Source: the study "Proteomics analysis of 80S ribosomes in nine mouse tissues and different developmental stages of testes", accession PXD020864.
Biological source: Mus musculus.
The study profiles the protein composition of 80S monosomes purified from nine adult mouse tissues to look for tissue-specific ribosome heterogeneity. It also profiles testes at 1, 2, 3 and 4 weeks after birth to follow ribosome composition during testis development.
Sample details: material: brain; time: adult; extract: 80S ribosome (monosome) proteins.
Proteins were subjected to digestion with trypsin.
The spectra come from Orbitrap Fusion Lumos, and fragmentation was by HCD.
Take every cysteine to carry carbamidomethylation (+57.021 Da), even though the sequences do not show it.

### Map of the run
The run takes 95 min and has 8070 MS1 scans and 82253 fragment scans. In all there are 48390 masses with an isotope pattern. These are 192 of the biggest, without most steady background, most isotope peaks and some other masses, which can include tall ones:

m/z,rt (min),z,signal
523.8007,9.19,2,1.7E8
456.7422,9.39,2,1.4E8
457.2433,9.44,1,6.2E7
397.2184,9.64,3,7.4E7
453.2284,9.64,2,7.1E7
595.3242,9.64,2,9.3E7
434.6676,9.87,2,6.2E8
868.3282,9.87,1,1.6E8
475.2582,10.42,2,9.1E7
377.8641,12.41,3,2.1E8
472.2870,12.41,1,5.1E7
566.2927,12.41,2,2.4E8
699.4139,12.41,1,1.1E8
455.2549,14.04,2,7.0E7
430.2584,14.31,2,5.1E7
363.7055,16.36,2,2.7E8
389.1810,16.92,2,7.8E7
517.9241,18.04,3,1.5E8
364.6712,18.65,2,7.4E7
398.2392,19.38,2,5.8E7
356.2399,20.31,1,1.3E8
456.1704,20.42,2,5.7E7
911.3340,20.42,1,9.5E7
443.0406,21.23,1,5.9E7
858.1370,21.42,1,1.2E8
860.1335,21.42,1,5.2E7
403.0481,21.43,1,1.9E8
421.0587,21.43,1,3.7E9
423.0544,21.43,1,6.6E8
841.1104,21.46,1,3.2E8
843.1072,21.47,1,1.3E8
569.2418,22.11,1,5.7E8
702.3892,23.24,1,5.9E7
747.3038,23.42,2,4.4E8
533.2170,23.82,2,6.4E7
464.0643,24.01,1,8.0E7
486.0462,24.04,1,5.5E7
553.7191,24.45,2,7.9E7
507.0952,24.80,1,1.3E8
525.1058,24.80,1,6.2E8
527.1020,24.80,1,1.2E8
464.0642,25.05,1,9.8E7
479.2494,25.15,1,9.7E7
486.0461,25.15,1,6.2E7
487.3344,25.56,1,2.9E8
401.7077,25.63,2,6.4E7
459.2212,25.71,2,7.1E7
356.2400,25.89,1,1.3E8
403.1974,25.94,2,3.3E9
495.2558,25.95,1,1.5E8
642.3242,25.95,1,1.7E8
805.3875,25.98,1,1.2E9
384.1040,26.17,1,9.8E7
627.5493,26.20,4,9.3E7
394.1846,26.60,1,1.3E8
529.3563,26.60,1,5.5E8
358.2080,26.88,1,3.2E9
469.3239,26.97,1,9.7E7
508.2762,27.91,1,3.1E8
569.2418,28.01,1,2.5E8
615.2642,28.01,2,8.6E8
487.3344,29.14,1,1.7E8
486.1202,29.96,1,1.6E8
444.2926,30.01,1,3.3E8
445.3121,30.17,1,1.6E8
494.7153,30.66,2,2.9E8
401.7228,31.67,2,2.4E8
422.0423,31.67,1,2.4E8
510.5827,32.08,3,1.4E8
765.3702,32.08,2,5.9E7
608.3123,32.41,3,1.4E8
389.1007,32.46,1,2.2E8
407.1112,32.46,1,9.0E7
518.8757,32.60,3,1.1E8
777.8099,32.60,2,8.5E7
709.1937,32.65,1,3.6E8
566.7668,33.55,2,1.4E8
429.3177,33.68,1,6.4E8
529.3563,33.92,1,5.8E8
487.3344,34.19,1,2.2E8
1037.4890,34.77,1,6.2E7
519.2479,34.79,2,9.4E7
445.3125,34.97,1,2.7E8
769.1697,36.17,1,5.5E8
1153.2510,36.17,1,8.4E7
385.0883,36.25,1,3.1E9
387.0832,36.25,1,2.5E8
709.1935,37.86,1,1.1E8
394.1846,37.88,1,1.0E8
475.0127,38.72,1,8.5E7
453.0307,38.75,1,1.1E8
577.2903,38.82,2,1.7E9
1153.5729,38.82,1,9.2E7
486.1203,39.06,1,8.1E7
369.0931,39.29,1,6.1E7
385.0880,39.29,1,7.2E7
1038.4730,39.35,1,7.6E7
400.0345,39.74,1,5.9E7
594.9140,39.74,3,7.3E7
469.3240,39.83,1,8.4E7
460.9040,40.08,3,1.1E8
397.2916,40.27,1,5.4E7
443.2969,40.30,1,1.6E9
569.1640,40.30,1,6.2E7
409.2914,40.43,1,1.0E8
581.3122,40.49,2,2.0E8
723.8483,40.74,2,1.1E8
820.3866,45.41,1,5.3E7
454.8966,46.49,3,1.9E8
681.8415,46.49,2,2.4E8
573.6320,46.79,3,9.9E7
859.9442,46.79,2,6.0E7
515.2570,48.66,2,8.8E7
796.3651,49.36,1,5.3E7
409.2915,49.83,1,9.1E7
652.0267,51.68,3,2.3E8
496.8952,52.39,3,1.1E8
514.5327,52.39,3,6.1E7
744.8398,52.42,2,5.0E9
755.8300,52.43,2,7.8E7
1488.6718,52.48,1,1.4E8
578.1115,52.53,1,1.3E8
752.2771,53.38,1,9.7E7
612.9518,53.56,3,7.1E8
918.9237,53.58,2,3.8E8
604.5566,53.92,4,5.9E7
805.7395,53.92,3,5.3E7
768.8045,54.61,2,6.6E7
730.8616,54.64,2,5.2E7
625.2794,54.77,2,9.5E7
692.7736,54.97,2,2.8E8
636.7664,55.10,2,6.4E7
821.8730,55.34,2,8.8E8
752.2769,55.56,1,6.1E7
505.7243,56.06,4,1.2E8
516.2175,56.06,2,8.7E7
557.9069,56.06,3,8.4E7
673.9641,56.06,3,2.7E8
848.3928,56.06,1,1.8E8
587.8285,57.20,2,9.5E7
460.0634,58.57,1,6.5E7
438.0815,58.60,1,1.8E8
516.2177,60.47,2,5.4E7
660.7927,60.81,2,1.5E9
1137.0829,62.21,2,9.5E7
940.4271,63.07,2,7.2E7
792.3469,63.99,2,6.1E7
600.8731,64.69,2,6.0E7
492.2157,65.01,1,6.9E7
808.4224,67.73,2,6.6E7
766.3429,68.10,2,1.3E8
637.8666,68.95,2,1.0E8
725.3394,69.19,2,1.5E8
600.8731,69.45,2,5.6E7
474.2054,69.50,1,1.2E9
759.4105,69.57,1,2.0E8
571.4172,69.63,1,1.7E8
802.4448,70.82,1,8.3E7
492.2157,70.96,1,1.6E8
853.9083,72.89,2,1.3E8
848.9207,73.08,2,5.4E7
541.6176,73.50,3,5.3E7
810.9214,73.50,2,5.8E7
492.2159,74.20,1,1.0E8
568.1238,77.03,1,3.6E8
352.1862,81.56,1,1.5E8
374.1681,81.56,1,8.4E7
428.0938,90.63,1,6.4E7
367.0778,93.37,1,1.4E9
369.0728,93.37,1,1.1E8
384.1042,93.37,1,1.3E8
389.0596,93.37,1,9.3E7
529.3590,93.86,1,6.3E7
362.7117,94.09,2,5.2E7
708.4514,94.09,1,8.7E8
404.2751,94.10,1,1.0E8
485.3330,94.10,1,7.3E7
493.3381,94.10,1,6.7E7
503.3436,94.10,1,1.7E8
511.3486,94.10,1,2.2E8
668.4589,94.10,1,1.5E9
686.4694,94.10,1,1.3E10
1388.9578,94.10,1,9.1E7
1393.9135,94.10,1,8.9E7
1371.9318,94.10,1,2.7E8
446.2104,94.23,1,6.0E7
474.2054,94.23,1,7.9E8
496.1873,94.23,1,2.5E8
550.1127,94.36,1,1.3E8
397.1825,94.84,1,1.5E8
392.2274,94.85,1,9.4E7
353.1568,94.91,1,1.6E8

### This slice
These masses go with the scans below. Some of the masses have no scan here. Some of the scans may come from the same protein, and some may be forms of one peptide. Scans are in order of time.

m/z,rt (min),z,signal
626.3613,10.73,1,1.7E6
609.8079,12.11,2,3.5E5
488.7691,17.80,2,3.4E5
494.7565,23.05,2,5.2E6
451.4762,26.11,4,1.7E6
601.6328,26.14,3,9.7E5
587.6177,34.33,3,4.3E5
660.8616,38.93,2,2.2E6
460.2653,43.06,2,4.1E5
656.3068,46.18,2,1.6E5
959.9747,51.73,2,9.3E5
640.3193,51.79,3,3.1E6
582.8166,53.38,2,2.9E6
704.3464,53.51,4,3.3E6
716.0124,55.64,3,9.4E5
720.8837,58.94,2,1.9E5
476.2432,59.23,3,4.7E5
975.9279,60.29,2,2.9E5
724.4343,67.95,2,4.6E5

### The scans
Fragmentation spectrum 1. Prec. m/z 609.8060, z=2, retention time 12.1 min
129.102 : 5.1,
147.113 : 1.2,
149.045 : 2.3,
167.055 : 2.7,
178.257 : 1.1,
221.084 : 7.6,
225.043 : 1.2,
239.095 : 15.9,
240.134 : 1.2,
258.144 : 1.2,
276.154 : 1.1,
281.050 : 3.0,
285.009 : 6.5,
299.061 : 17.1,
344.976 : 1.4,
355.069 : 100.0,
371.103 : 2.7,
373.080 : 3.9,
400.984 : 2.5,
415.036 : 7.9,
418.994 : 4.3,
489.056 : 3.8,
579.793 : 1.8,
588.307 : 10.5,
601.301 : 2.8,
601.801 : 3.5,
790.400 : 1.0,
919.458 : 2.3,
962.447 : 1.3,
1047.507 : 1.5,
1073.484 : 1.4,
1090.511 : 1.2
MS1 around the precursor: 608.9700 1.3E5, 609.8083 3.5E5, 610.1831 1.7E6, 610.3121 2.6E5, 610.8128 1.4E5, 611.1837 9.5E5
Ion assignments: y1 (147.113), y2 (276.154), y7 (962.447), y8 (1090.511), y1-H2O (129.102), y2-H2O (258.144), y8-NH3 (1073.484), b2-NH3 (240.134), p-NH3++ (601.301), p-NH3++ isotope (601.801)
Rank 1: KQEAEWK[Carbamyl]EK
Reliability: 25%
Also possible: K[Carbamyl]QEAEWKEK (confidence 5%)

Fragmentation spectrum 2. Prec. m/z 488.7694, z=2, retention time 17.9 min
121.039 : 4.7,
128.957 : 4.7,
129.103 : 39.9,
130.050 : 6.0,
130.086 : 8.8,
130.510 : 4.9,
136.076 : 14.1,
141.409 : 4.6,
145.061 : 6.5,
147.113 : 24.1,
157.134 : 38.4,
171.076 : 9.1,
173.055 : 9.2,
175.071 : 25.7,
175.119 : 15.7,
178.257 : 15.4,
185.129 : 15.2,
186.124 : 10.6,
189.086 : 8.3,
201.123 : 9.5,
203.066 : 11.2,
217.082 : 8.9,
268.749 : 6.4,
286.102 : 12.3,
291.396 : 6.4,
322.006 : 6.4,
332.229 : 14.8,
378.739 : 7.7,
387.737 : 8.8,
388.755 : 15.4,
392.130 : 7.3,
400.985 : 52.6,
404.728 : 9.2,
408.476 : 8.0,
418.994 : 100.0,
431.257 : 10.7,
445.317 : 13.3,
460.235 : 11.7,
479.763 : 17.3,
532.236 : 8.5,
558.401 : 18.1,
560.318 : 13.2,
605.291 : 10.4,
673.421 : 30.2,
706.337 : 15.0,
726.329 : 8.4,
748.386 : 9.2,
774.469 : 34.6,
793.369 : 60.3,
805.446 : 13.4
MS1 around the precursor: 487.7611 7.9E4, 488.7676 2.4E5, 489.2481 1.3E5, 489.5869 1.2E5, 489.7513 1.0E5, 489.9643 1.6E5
Ion assignments: y1 (147.113), y3 (332.229), y4 (445.317), y5 (558.401), y6 (673.421), y7 (774.469), y7++ (387.737), y8++ (431.257), b2 (203.066), y1-H2O (129.103), y1-NH3 (130.086), y7-H2O++ (378.739), b3-H2O (286.102), a2 (175.071), p-H2O++ (479.763)
Rank 1: DSTDLLGKK
Reliability: 99%

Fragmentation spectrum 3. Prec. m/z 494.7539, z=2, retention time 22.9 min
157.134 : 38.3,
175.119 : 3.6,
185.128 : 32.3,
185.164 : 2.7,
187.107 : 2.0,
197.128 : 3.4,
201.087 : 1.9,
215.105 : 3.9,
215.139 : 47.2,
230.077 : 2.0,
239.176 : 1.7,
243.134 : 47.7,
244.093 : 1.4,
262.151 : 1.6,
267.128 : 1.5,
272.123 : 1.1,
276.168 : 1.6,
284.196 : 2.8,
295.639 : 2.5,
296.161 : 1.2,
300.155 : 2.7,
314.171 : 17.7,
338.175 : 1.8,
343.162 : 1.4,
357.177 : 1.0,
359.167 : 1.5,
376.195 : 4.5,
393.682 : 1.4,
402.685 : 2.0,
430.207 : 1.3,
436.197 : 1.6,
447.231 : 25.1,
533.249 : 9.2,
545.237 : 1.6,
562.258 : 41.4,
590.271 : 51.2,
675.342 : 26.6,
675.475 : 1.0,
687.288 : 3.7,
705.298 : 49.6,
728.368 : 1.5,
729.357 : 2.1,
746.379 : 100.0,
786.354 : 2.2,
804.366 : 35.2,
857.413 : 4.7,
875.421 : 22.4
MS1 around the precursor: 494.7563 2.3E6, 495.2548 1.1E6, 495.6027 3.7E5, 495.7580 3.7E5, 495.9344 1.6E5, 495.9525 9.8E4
Ion assignments: y1 (175.119), y2 (262.151), y3 (376.195), y4 (447.231), y5 (562.258), y6 (675.342), y6++ (338.175), y7 (746.379), y8 (875.421), b2 (243.134), b3 (314.171), y3-NH3 (359.167), y4-NH3 (430.207), y7-H2O (728.368), y7-NH3 (729.357), y8-H2O (857.413), b3-H2O (296.161), a2 (215.139), internal EA (201.087), internal ALD (300.155)
Rank 1: LEALDANSR
Reliability: 99%
Probably mixed in: ALVDGPCTR (2+), giving b2 (185.128), y2 (276.168), b3 (284.196), y3 (436.197), y4 (533.249), y5 (590.271), y6 (705.298), y7 (804.366)

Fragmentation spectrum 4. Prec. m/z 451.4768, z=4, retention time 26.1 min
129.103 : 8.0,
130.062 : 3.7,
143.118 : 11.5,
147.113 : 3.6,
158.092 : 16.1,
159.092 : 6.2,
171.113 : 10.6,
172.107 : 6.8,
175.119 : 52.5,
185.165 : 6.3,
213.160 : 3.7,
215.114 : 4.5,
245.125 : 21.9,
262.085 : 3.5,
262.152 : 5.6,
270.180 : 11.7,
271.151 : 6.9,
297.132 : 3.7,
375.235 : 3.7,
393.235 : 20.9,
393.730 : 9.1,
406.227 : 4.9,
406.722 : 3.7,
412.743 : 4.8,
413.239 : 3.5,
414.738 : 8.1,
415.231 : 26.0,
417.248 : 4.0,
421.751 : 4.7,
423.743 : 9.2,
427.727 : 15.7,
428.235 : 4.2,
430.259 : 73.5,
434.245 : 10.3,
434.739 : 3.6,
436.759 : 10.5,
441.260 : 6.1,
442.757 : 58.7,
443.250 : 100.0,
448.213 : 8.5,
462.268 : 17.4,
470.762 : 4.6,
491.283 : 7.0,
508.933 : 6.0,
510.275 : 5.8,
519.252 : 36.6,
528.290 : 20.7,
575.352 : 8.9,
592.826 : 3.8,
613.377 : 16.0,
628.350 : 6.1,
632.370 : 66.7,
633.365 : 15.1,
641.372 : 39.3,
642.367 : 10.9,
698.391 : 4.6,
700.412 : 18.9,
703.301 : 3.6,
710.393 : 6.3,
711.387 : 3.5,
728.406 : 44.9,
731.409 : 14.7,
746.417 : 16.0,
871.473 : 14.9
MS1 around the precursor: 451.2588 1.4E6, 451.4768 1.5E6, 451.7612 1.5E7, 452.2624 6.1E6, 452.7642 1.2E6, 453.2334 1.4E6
Ion assignments: y1 (147.113), y5 (491.283), y6 (628.350), y10++ (592.826), b2 (262.085), b13+++ (519.252), y1-H2O (129.103), imm. W (159.092)
Rank 1: TCQQTWEKLHAATTK
Reliability: 90%

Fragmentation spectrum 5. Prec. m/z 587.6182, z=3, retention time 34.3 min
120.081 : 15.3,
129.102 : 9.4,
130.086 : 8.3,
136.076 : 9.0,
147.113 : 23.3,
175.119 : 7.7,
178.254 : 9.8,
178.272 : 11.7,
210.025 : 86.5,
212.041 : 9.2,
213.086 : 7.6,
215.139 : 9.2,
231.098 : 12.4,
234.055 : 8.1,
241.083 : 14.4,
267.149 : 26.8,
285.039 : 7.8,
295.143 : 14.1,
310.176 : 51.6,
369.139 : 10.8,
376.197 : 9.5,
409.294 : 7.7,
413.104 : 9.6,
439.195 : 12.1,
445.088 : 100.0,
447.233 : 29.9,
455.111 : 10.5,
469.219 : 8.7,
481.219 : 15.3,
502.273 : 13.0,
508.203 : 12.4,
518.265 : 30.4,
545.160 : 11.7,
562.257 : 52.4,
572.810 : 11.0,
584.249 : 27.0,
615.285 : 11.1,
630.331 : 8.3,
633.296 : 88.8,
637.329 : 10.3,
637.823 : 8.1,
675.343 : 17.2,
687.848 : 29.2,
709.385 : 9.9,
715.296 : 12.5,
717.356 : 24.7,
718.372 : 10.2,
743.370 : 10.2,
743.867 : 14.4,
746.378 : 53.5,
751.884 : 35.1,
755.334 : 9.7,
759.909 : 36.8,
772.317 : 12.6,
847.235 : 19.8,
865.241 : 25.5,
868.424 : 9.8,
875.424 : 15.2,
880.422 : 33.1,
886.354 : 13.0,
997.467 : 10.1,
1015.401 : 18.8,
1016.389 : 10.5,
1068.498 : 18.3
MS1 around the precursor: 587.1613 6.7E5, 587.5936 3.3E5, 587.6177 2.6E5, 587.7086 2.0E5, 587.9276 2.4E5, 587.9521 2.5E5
Relative to scan 3, this peptide measures about 772.34 Da heavier. Shared peaks include that scan's y1, y3, y4, y5, y6, y7 and y8.
Ion assignments: y1 (175.119), y3 (376.197), y4 (447.233), y5 (562.257), y6 (675.343), y7 (746.378), y8 (875.424), y10++ (572.810), y11++ (637.329), y12++ (687.848), y13++ (751.884), y13-NH3++ (743.370), b2-H2O (241.083), b3-H2O (369.139), b6-H2O (755.334), b7-H2O (868.424), b8-H2O (997.467), b9-H2O (1068.498), a2 (231.098), y13-NH3++ isotope (743.867)
Rank 1: EEQTERLEALDANSR
Reliability: 99%

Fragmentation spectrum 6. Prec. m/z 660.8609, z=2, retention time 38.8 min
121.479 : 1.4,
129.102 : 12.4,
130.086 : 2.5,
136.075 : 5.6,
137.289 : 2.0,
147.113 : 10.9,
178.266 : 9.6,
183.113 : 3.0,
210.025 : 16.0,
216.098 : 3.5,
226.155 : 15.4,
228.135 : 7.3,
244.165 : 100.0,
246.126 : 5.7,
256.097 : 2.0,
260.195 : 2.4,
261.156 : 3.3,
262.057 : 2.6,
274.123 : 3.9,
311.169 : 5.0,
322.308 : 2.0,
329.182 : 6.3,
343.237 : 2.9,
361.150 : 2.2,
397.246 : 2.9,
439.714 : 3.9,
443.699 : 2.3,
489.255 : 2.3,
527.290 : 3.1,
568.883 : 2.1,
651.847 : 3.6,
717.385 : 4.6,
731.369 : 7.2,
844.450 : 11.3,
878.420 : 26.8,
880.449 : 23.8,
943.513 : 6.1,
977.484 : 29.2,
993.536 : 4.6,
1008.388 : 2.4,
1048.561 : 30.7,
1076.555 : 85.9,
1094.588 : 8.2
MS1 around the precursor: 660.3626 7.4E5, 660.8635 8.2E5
Ion assignments: y1 (147.113), y6 (717.385), y7 (880.449), b2 (226.155), y1-H2O (129.102), y1-NH3 (130.086), p-H2O++ (651.847), imm. Y (136.075)
Rank 1: KPSKYDLENVK
Reliability: 90%

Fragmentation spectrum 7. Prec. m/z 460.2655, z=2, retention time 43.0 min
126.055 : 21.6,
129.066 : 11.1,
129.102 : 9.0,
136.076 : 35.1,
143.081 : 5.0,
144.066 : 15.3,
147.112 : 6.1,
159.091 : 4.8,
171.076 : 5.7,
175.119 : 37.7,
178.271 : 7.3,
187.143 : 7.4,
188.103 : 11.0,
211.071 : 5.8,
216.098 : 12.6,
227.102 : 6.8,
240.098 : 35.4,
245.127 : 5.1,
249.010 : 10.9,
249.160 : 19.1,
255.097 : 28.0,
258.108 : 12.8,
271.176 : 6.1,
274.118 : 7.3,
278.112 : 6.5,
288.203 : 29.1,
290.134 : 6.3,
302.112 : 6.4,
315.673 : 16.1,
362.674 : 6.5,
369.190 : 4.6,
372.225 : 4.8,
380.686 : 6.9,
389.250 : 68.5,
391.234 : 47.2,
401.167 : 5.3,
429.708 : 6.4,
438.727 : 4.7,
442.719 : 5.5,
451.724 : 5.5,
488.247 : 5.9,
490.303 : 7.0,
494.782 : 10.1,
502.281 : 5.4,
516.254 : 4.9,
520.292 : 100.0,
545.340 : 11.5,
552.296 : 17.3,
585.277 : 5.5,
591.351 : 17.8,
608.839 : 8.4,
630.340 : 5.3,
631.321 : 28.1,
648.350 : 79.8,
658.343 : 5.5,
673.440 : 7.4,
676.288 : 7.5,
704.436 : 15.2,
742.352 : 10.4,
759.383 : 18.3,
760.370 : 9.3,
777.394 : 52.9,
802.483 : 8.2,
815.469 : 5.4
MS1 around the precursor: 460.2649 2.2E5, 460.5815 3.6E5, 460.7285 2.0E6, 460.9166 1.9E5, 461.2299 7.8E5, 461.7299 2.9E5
Ion assignments: y1 (147.112), y3 (391.234), y4 (490.303), y5 (591.351), y6 (704.436), b2 (216.098), y1-H2O (129.102), a2 (188.103)
Rank 1: NTITVPFK
Reliability: 90%

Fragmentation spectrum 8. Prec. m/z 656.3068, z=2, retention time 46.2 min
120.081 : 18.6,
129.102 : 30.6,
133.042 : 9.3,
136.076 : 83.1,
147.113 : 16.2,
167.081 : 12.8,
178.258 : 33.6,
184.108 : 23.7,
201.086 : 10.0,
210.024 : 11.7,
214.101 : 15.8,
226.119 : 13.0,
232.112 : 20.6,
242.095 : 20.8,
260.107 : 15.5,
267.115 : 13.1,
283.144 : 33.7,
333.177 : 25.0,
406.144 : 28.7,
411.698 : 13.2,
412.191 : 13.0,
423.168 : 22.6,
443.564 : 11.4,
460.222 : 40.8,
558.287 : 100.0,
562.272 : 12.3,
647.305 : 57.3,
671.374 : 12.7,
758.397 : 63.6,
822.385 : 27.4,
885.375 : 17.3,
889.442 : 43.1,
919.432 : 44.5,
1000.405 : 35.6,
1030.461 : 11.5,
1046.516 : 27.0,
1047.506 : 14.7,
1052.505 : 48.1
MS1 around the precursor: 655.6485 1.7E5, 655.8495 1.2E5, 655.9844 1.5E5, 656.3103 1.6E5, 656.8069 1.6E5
Ion assignments: y1 (147.113), y3 (333.177), y5 (558.287), y6 (671.374), y7 (758.397), y8 (889.442), y9 (1052.505), b2 (260.107), b3 (423.168), y1-H2O (129.102), b2-H2O (242.095), b3-NH3 (406.144), a2 (232.112), p-H2O++ (647.305), internal PQ (226.119), imm. Y (136.076)
Rank 1: QMYMSLPQGEK
Reliability: 99%

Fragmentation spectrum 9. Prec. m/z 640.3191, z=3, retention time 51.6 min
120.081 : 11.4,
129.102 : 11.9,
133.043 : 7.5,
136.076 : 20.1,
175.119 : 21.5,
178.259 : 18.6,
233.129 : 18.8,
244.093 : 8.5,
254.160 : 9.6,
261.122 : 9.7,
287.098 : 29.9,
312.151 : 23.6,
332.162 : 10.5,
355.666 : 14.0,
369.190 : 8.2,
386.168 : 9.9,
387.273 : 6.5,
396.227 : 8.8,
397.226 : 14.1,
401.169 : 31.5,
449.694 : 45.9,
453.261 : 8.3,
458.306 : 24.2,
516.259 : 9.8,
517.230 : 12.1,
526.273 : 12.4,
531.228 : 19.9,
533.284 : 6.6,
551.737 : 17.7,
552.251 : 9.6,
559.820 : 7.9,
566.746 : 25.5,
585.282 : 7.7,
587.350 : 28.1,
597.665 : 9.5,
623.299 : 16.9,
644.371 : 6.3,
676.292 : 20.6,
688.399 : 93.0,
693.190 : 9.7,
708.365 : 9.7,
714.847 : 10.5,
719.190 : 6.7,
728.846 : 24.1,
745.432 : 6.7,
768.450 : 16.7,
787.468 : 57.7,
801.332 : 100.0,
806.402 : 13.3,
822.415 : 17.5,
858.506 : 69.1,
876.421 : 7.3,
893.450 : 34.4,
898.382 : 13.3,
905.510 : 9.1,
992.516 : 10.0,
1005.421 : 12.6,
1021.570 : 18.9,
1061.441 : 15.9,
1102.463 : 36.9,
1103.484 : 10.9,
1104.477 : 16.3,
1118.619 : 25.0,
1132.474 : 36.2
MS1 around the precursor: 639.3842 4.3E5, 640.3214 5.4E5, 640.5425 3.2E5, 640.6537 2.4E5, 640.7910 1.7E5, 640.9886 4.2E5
Ion assignments: y1 (175.119), y3 (387.273), y4 (458.306), y5 (587.350), y6 (688.399), y7 (787.468), y8 (858.506), y9 (1021.570), y10 (1118.619), y10++ (559.820), b2 (254.160), b5 (526.273), b7 (801.332), b7++ (401.169), b8 (898.382), b8++ (449.694), b9 (1061.441), b9++ (531.228), b10 (1132.474), b10++ (566.746), internal PY-CO (233.129), internal PY (261.122), internal PYA (332.162), imm. C(cam) (133.043), imm. Y (136.076)
Rank 1: RPSANCDPYAVTEAIVR
Reliability: 99%

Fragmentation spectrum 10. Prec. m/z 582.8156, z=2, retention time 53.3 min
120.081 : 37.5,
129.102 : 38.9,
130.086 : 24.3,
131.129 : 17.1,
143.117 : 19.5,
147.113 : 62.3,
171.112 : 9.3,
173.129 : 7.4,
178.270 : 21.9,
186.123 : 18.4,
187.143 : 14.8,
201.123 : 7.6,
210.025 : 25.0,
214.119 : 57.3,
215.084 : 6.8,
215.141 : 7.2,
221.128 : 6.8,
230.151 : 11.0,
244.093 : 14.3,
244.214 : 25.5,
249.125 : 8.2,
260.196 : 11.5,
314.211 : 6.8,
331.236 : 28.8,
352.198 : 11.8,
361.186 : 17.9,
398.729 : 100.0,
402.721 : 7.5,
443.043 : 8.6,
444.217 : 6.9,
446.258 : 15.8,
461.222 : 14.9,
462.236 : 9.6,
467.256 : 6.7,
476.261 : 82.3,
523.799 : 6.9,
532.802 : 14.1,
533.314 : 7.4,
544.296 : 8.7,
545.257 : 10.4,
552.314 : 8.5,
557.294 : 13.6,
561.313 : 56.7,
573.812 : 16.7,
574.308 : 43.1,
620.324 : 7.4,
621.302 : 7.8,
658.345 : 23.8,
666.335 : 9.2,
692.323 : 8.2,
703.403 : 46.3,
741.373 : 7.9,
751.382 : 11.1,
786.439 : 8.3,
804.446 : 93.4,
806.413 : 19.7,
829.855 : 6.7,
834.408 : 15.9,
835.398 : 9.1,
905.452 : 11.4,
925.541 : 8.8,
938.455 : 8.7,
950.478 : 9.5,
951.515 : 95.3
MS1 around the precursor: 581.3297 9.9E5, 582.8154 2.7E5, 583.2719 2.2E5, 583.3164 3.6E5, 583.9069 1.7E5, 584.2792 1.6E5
Ion assignments: y1 (147.113), y2 (260.196), y3 (331.236), y4 (446.258), y6 (703.403), y6++ (352.198), y7 (804.446), y7++ (402.721), y8 (951.515), y8++ (476.261), y9++ (532.802), b2 (214.119), b3 (361.186), b4 (462.236), b7 (834.408), b8 (905.452), y1-H2O (129.102), y1-NH3 (130.086), y3-NH3 (314.211), y5-H2O (557.294), y7-H2O (786.439), y8-H2O++ (467.256), y9-H2O++ (523.799), b4-H2O (444.217), a2 (186.123), p-H2O++ (573.812), p-NH3++ (574.308), internal FT-CO (221.128), internal TK (230.151), internal FT (249.125), imm. F (120.081)
Rank 1: [Carbamyl]-GIFTKEDALK
Reliability: 90%

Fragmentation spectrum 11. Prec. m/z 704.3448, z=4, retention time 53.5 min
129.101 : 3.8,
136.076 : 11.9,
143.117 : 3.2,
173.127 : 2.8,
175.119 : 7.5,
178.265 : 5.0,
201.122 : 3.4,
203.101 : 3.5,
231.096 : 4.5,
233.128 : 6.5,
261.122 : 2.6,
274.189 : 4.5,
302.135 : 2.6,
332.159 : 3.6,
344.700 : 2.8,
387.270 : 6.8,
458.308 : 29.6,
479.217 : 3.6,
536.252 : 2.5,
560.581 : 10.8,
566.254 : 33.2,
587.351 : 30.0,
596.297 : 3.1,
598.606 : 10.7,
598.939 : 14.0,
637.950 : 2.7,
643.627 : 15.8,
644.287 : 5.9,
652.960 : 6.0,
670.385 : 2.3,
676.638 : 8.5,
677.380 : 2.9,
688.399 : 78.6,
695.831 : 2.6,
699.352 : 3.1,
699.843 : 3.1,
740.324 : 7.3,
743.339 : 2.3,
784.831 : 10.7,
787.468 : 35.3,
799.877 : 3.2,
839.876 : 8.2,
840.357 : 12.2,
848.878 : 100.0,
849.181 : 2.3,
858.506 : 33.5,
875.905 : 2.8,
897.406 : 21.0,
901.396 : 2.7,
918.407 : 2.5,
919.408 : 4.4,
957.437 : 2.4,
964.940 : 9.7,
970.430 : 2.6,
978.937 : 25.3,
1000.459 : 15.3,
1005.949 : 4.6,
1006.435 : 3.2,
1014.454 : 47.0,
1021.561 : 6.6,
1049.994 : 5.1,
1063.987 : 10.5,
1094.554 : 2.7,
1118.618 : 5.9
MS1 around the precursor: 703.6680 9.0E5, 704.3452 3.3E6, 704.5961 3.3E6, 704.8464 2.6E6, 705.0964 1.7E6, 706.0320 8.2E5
Compared with scan 9, this peptide measures about 895.41 Da heavier. The peaks in common include scan 9's y3, y4, y5, y6, y7, y8, y9 and y10. Moved by the same mass, divided by the ion's charge: that scan's b7++ to 848.878 (b14++ here), b8++ to 897.406 (b15++ here), b9++ to 978.937 (b16++ here), b10++ to 1014.454 (b17++ here).
Ion assignments: y1 (175.119), y2 (274.189), y3 (387.270), y4 (458.308), y5 (587.351), y6 (688.399), y6++ (344.700), y7 (787.468), y8 (858.506), y9 (1021.561), y10 (1118.618), b6 (740.324), b14++ (848.878), b14+++ (566.254), b15++ (897.406), b15+++ (598.606), b16++ (978.937), b16+++ (652.960), b17++ (1014.454), b17+++ (676.638), b18++ (1063.987), b19+++ (743.339), y6-H2O (670.385), b3-NH3 (332.159), b14-H2O++ (839.876), b14-NH3++ (840.357), b16-NH3++ (970.430), b17-NH3++ (1005.949), p-H2O++++ (699.843), internal VT-CO (173.127), internal VT (201.122), internal TE-CO (203.101), internal TE (231.096), internal PY-CO (233.128), internal PY (261.122), internal TEA (302.135), imm. Y (136.076), b15+++ isotope (598.939)
Rank 1: KGYFEDRRPSANCDPYAVTEAIVR
Reliability: 90%

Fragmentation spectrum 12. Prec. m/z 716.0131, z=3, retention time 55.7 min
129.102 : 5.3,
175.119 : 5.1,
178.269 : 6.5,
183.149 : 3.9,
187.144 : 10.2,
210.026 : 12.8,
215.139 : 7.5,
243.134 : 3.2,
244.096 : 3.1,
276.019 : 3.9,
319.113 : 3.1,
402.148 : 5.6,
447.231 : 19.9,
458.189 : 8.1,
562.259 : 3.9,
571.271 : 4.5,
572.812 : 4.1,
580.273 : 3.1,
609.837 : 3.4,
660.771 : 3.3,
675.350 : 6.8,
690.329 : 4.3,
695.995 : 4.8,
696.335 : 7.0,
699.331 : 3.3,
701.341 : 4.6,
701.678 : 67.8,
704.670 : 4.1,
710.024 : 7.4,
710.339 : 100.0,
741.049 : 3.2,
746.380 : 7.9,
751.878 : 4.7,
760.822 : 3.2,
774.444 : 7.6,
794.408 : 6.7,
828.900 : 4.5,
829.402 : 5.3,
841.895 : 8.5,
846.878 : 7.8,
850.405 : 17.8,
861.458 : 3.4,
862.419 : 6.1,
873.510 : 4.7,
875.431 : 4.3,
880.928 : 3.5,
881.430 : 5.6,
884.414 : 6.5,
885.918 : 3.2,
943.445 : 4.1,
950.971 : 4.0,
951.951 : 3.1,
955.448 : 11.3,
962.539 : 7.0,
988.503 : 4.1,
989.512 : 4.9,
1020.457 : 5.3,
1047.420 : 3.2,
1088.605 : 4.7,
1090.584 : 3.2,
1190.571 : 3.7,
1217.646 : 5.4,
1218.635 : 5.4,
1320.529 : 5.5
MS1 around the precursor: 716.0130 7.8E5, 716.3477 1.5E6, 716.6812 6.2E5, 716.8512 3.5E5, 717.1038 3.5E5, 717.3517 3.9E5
Against scan 5, the neutral mass is about 385.18 Da heavier. Shared peaks include that scan's y1, y4, y5, y6, y7, y8, y10++ and y13++.
Ion assignments: y1 (175.119), y4 (447.231), y5 (562.259), y6 (675.350), y7 (746.380), y8 (875.431), y9 (988.503), y10++ (572.812), y13++ (751.878), y15++ (880.928), b13++ (850.405), b14++ (885.918), b13-NH3++ (841.895), p-H2O+++ (710.024), p-NH3+++ (710.339), y15++ isotope (881.430), y9 isotope (989.512)
Rank 1: [Carbamyl]-WREEQTERLEALDANSR
Reliability: 80%

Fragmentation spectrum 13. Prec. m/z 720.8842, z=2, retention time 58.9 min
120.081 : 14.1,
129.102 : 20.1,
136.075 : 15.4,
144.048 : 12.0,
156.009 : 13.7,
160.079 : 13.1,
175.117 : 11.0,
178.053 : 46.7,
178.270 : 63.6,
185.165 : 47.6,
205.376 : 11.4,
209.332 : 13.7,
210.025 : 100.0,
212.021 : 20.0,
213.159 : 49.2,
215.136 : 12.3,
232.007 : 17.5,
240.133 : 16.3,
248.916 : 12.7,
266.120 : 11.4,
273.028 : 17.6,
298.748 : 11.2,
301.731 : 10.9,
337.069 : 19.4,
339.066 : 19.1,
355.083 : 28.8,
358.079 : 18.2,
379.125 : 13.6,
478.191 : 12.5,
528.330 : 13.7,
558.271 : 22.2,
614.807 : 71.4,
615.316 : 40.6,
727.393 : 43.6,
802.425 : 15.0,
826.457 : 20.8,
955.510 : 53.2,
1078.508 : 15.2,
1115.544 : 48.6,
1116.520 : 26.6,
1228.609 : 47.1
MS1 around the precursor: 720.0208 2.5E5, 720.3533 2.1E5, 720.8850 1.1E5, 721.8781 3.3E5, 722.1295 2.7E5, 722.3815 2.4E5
Ion assignments: y1 (175.117), y5 (727.393), y6 (826.457), y7 (955.510), y8 (1115.544), y8++ (558.271), y9 (1228.609), y9++ (614.807), b2 (213.159), b5 (615.316), a2 (185.165), imm. F (120.081), imm. Y (136.075)
Rank 1: LVLCEVFKYNR
Reliability: 99%

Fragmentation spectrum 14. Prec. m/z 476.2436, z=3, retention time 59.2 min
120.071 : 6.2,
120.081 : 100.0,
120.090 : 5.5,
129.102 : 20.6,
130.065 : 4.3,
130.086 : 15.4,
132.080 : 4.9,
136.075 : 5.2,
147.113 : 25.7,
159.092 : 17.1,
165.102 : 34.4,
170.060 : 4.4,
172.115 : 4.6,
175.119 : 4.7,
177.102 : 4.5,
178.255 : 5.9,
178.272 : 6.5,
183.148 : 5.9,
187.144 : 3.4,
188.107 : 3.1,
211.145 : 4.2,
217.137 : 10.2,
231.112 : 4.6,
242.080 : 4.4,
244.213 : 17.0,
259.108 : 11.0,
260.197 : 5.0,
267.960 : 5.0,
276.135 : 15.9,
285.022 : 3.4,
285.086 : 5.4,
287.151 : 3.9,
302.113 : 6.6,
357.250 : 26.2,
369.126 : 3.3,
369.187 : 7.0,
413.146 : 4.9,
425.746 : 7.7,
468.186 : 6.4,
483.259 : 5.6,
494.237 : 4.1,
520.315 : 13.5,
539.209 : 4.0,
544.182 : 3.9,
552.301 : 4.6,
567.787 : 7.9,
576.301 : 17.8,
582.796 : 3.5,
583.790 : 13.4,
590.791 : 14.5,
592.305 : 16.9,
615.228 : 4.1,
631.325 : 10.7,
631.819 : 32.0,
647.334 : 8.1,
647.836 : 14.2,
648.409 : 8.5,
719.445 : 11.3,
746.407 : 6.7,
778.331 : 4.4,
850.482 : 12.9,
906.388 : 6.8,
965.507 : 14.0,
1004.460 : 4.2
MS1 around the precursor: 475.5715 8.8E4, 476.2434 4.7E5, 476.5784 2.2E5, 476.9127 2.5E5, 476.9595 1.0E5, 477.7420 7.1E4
Ion assignments: y1 (147.113), y2 (260.197), y3 (357.250), y4 (520.315), y5 (648.409), y6 (719.445), y7 (850.482), y7++ (425.746), y8 (965.507), y8++ (483.259), y9++ (576.301), b2 (276.135), y1-H2O (129.102), y1-NH3 (130.086), y9-NH3++ (567.787), y10-H2O++ (631.325), y10-NH3++ (631.819), b2-NH3 (259.108), internal PI-CO (183.148), internal PI (211.145), internal WD (302.113), imm. F (120.081), imm. Y (136.075), imm. W (159.092)
Rank 1: FQWDMAKYPIK
Reliability: 99%

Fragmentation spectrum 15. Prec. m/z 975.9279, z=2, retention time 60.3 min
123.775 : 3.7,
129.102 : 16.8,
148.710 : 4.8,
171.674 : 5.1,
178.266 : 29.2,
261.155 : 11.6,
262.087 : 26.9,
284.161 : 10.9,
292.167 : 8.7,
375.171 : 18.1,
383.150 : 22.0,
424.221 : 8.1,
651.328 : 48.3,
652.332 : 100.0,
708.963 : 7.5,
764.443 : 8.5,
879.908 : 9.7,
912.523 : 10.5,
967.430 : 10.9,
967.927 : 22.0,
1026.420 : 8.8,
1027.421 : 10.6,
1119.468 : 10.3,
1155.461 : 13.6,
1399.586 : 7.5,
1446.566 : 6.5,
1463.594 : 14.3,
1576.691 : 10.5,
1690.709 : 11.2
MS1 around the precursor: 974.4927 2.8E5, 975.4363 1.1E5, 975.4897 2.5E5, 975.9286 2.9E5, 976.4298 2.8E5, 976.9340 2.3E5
Ion assignments: y2 (261.155), y3 (424.221), y9 (1119.468), y12 (1463.594), y13 (1576.691), b2 (262.087), b3 (375.171), b9 (1026.420), b10 (1155.461), b12 (1399.586), b14 (1690.709), y12-NH3 (1446.566), p-NH3++ (967.430), p-NH3++ isotope (967.927), b9 isotope (1027.421)
Rank 1: TCLLNETGDEPFQYKN with a sodium ion in place of a proton (+21.982 Da); the site is not settled
Reliability: 90%

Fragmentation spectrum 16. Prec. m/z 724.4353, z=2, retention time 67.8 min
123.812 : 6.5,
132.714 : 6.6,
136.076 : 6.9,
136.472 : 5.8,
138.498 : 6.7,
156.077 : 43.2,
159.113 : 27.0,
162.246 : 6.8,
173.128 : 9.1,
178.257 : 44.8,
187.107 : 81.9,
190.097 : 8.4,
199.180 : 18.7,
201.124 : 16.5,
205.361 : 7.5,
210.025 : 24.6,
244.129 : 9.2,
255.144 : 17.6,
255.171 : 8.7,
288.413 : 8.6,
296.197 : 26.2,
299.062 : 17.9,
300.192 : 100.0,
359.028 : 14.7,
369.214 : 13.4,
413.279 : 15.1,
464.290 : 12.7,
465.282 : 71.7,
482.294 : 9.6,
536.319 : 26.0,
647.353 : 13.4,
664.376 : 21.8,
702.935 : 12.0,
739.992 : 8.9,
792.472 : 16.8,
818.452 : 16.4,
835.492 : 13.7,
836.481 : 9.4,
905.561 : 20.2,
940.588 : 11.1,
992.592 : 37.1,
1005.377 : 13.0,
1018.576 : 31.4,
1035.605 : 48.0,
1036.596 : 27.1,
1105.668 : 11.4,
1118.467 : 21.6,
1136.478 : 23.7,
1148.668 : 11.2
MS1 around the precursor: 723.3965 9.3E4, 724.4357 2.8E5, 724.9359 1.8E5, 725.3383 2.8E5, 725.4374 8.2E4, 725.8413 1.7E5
Ion assignments: no assignments
Rank 1: unidentified

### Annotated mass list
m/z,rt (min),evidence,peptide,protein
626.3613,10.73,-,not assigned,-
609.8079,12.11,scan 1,KQEAEWK[Carbamyl]EK (only a guess),"Clta, if the peptide is right"
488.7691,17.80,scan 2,DSTDLLGKK,Camk4
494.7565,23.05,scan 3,LEALDANSR,Clta
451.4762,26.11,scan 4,TCQQTWEKLHAATTK,Atp6v1c1
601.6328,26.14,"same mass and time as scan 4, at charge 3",TCQQTWEKLHAATTK,Atp6v1c1
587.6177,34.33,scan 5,EEQTERLEALDANSR,Clta
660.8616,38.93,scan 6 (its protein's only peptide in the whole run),KPSKYDLENVK,Casz1 (rests on one peptide)
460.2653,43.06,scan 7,NTITVPFK,Purg
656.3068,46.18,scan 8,QMYMSLPQGEK,Glul
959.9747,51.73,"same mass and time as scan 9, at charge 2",RPSANCDPYAVTEAIVR,Glul
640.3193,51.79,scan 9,RPSANCDPYAVTEAIVR,Glul
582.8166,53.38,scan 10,[Carbamyl]-GIFTKEDALK,Pdhx
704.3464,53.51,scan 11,KGYFEDRRPSANCDPYAVTEAIVR,Glul
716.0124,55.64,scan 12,[Carbamyl]-WREEQTERLEALDANSR (uncertain),"Clta, if the peptide is right"
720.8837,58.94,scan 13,LVLCEVFKYNR,Glul
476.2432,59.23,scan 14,FQWDMAKYPIK,Atp6v1c1
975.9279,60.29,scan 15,TCLLNETGDEPFQYKN + a sodium ion in place of a proton (+21.982 Da) (site open),Glul
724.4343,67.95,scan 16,not assigned,-

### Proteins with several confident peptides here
- Scans 3 and 5: 2 peptides of Clathrin light chain A (Clta, O08585). These scans cover residues 114-128 of its 235 residues. Scans 1 and 12 may belong here too.
- Scans 4 and 14: 2 peptides of V-type proton ATPase subunit C 1 (Atp6v1c1, Q9Z1G3). These scans cover residues 14-28 and 105-115 of its 382 residues.
- Scans 8, 9, 11, 13 and 15: 5 peptides of Glutamine synthetase (Glul, P15105). These scans cover residues 15-25, 96-106 and 334-373 of its 373 residues.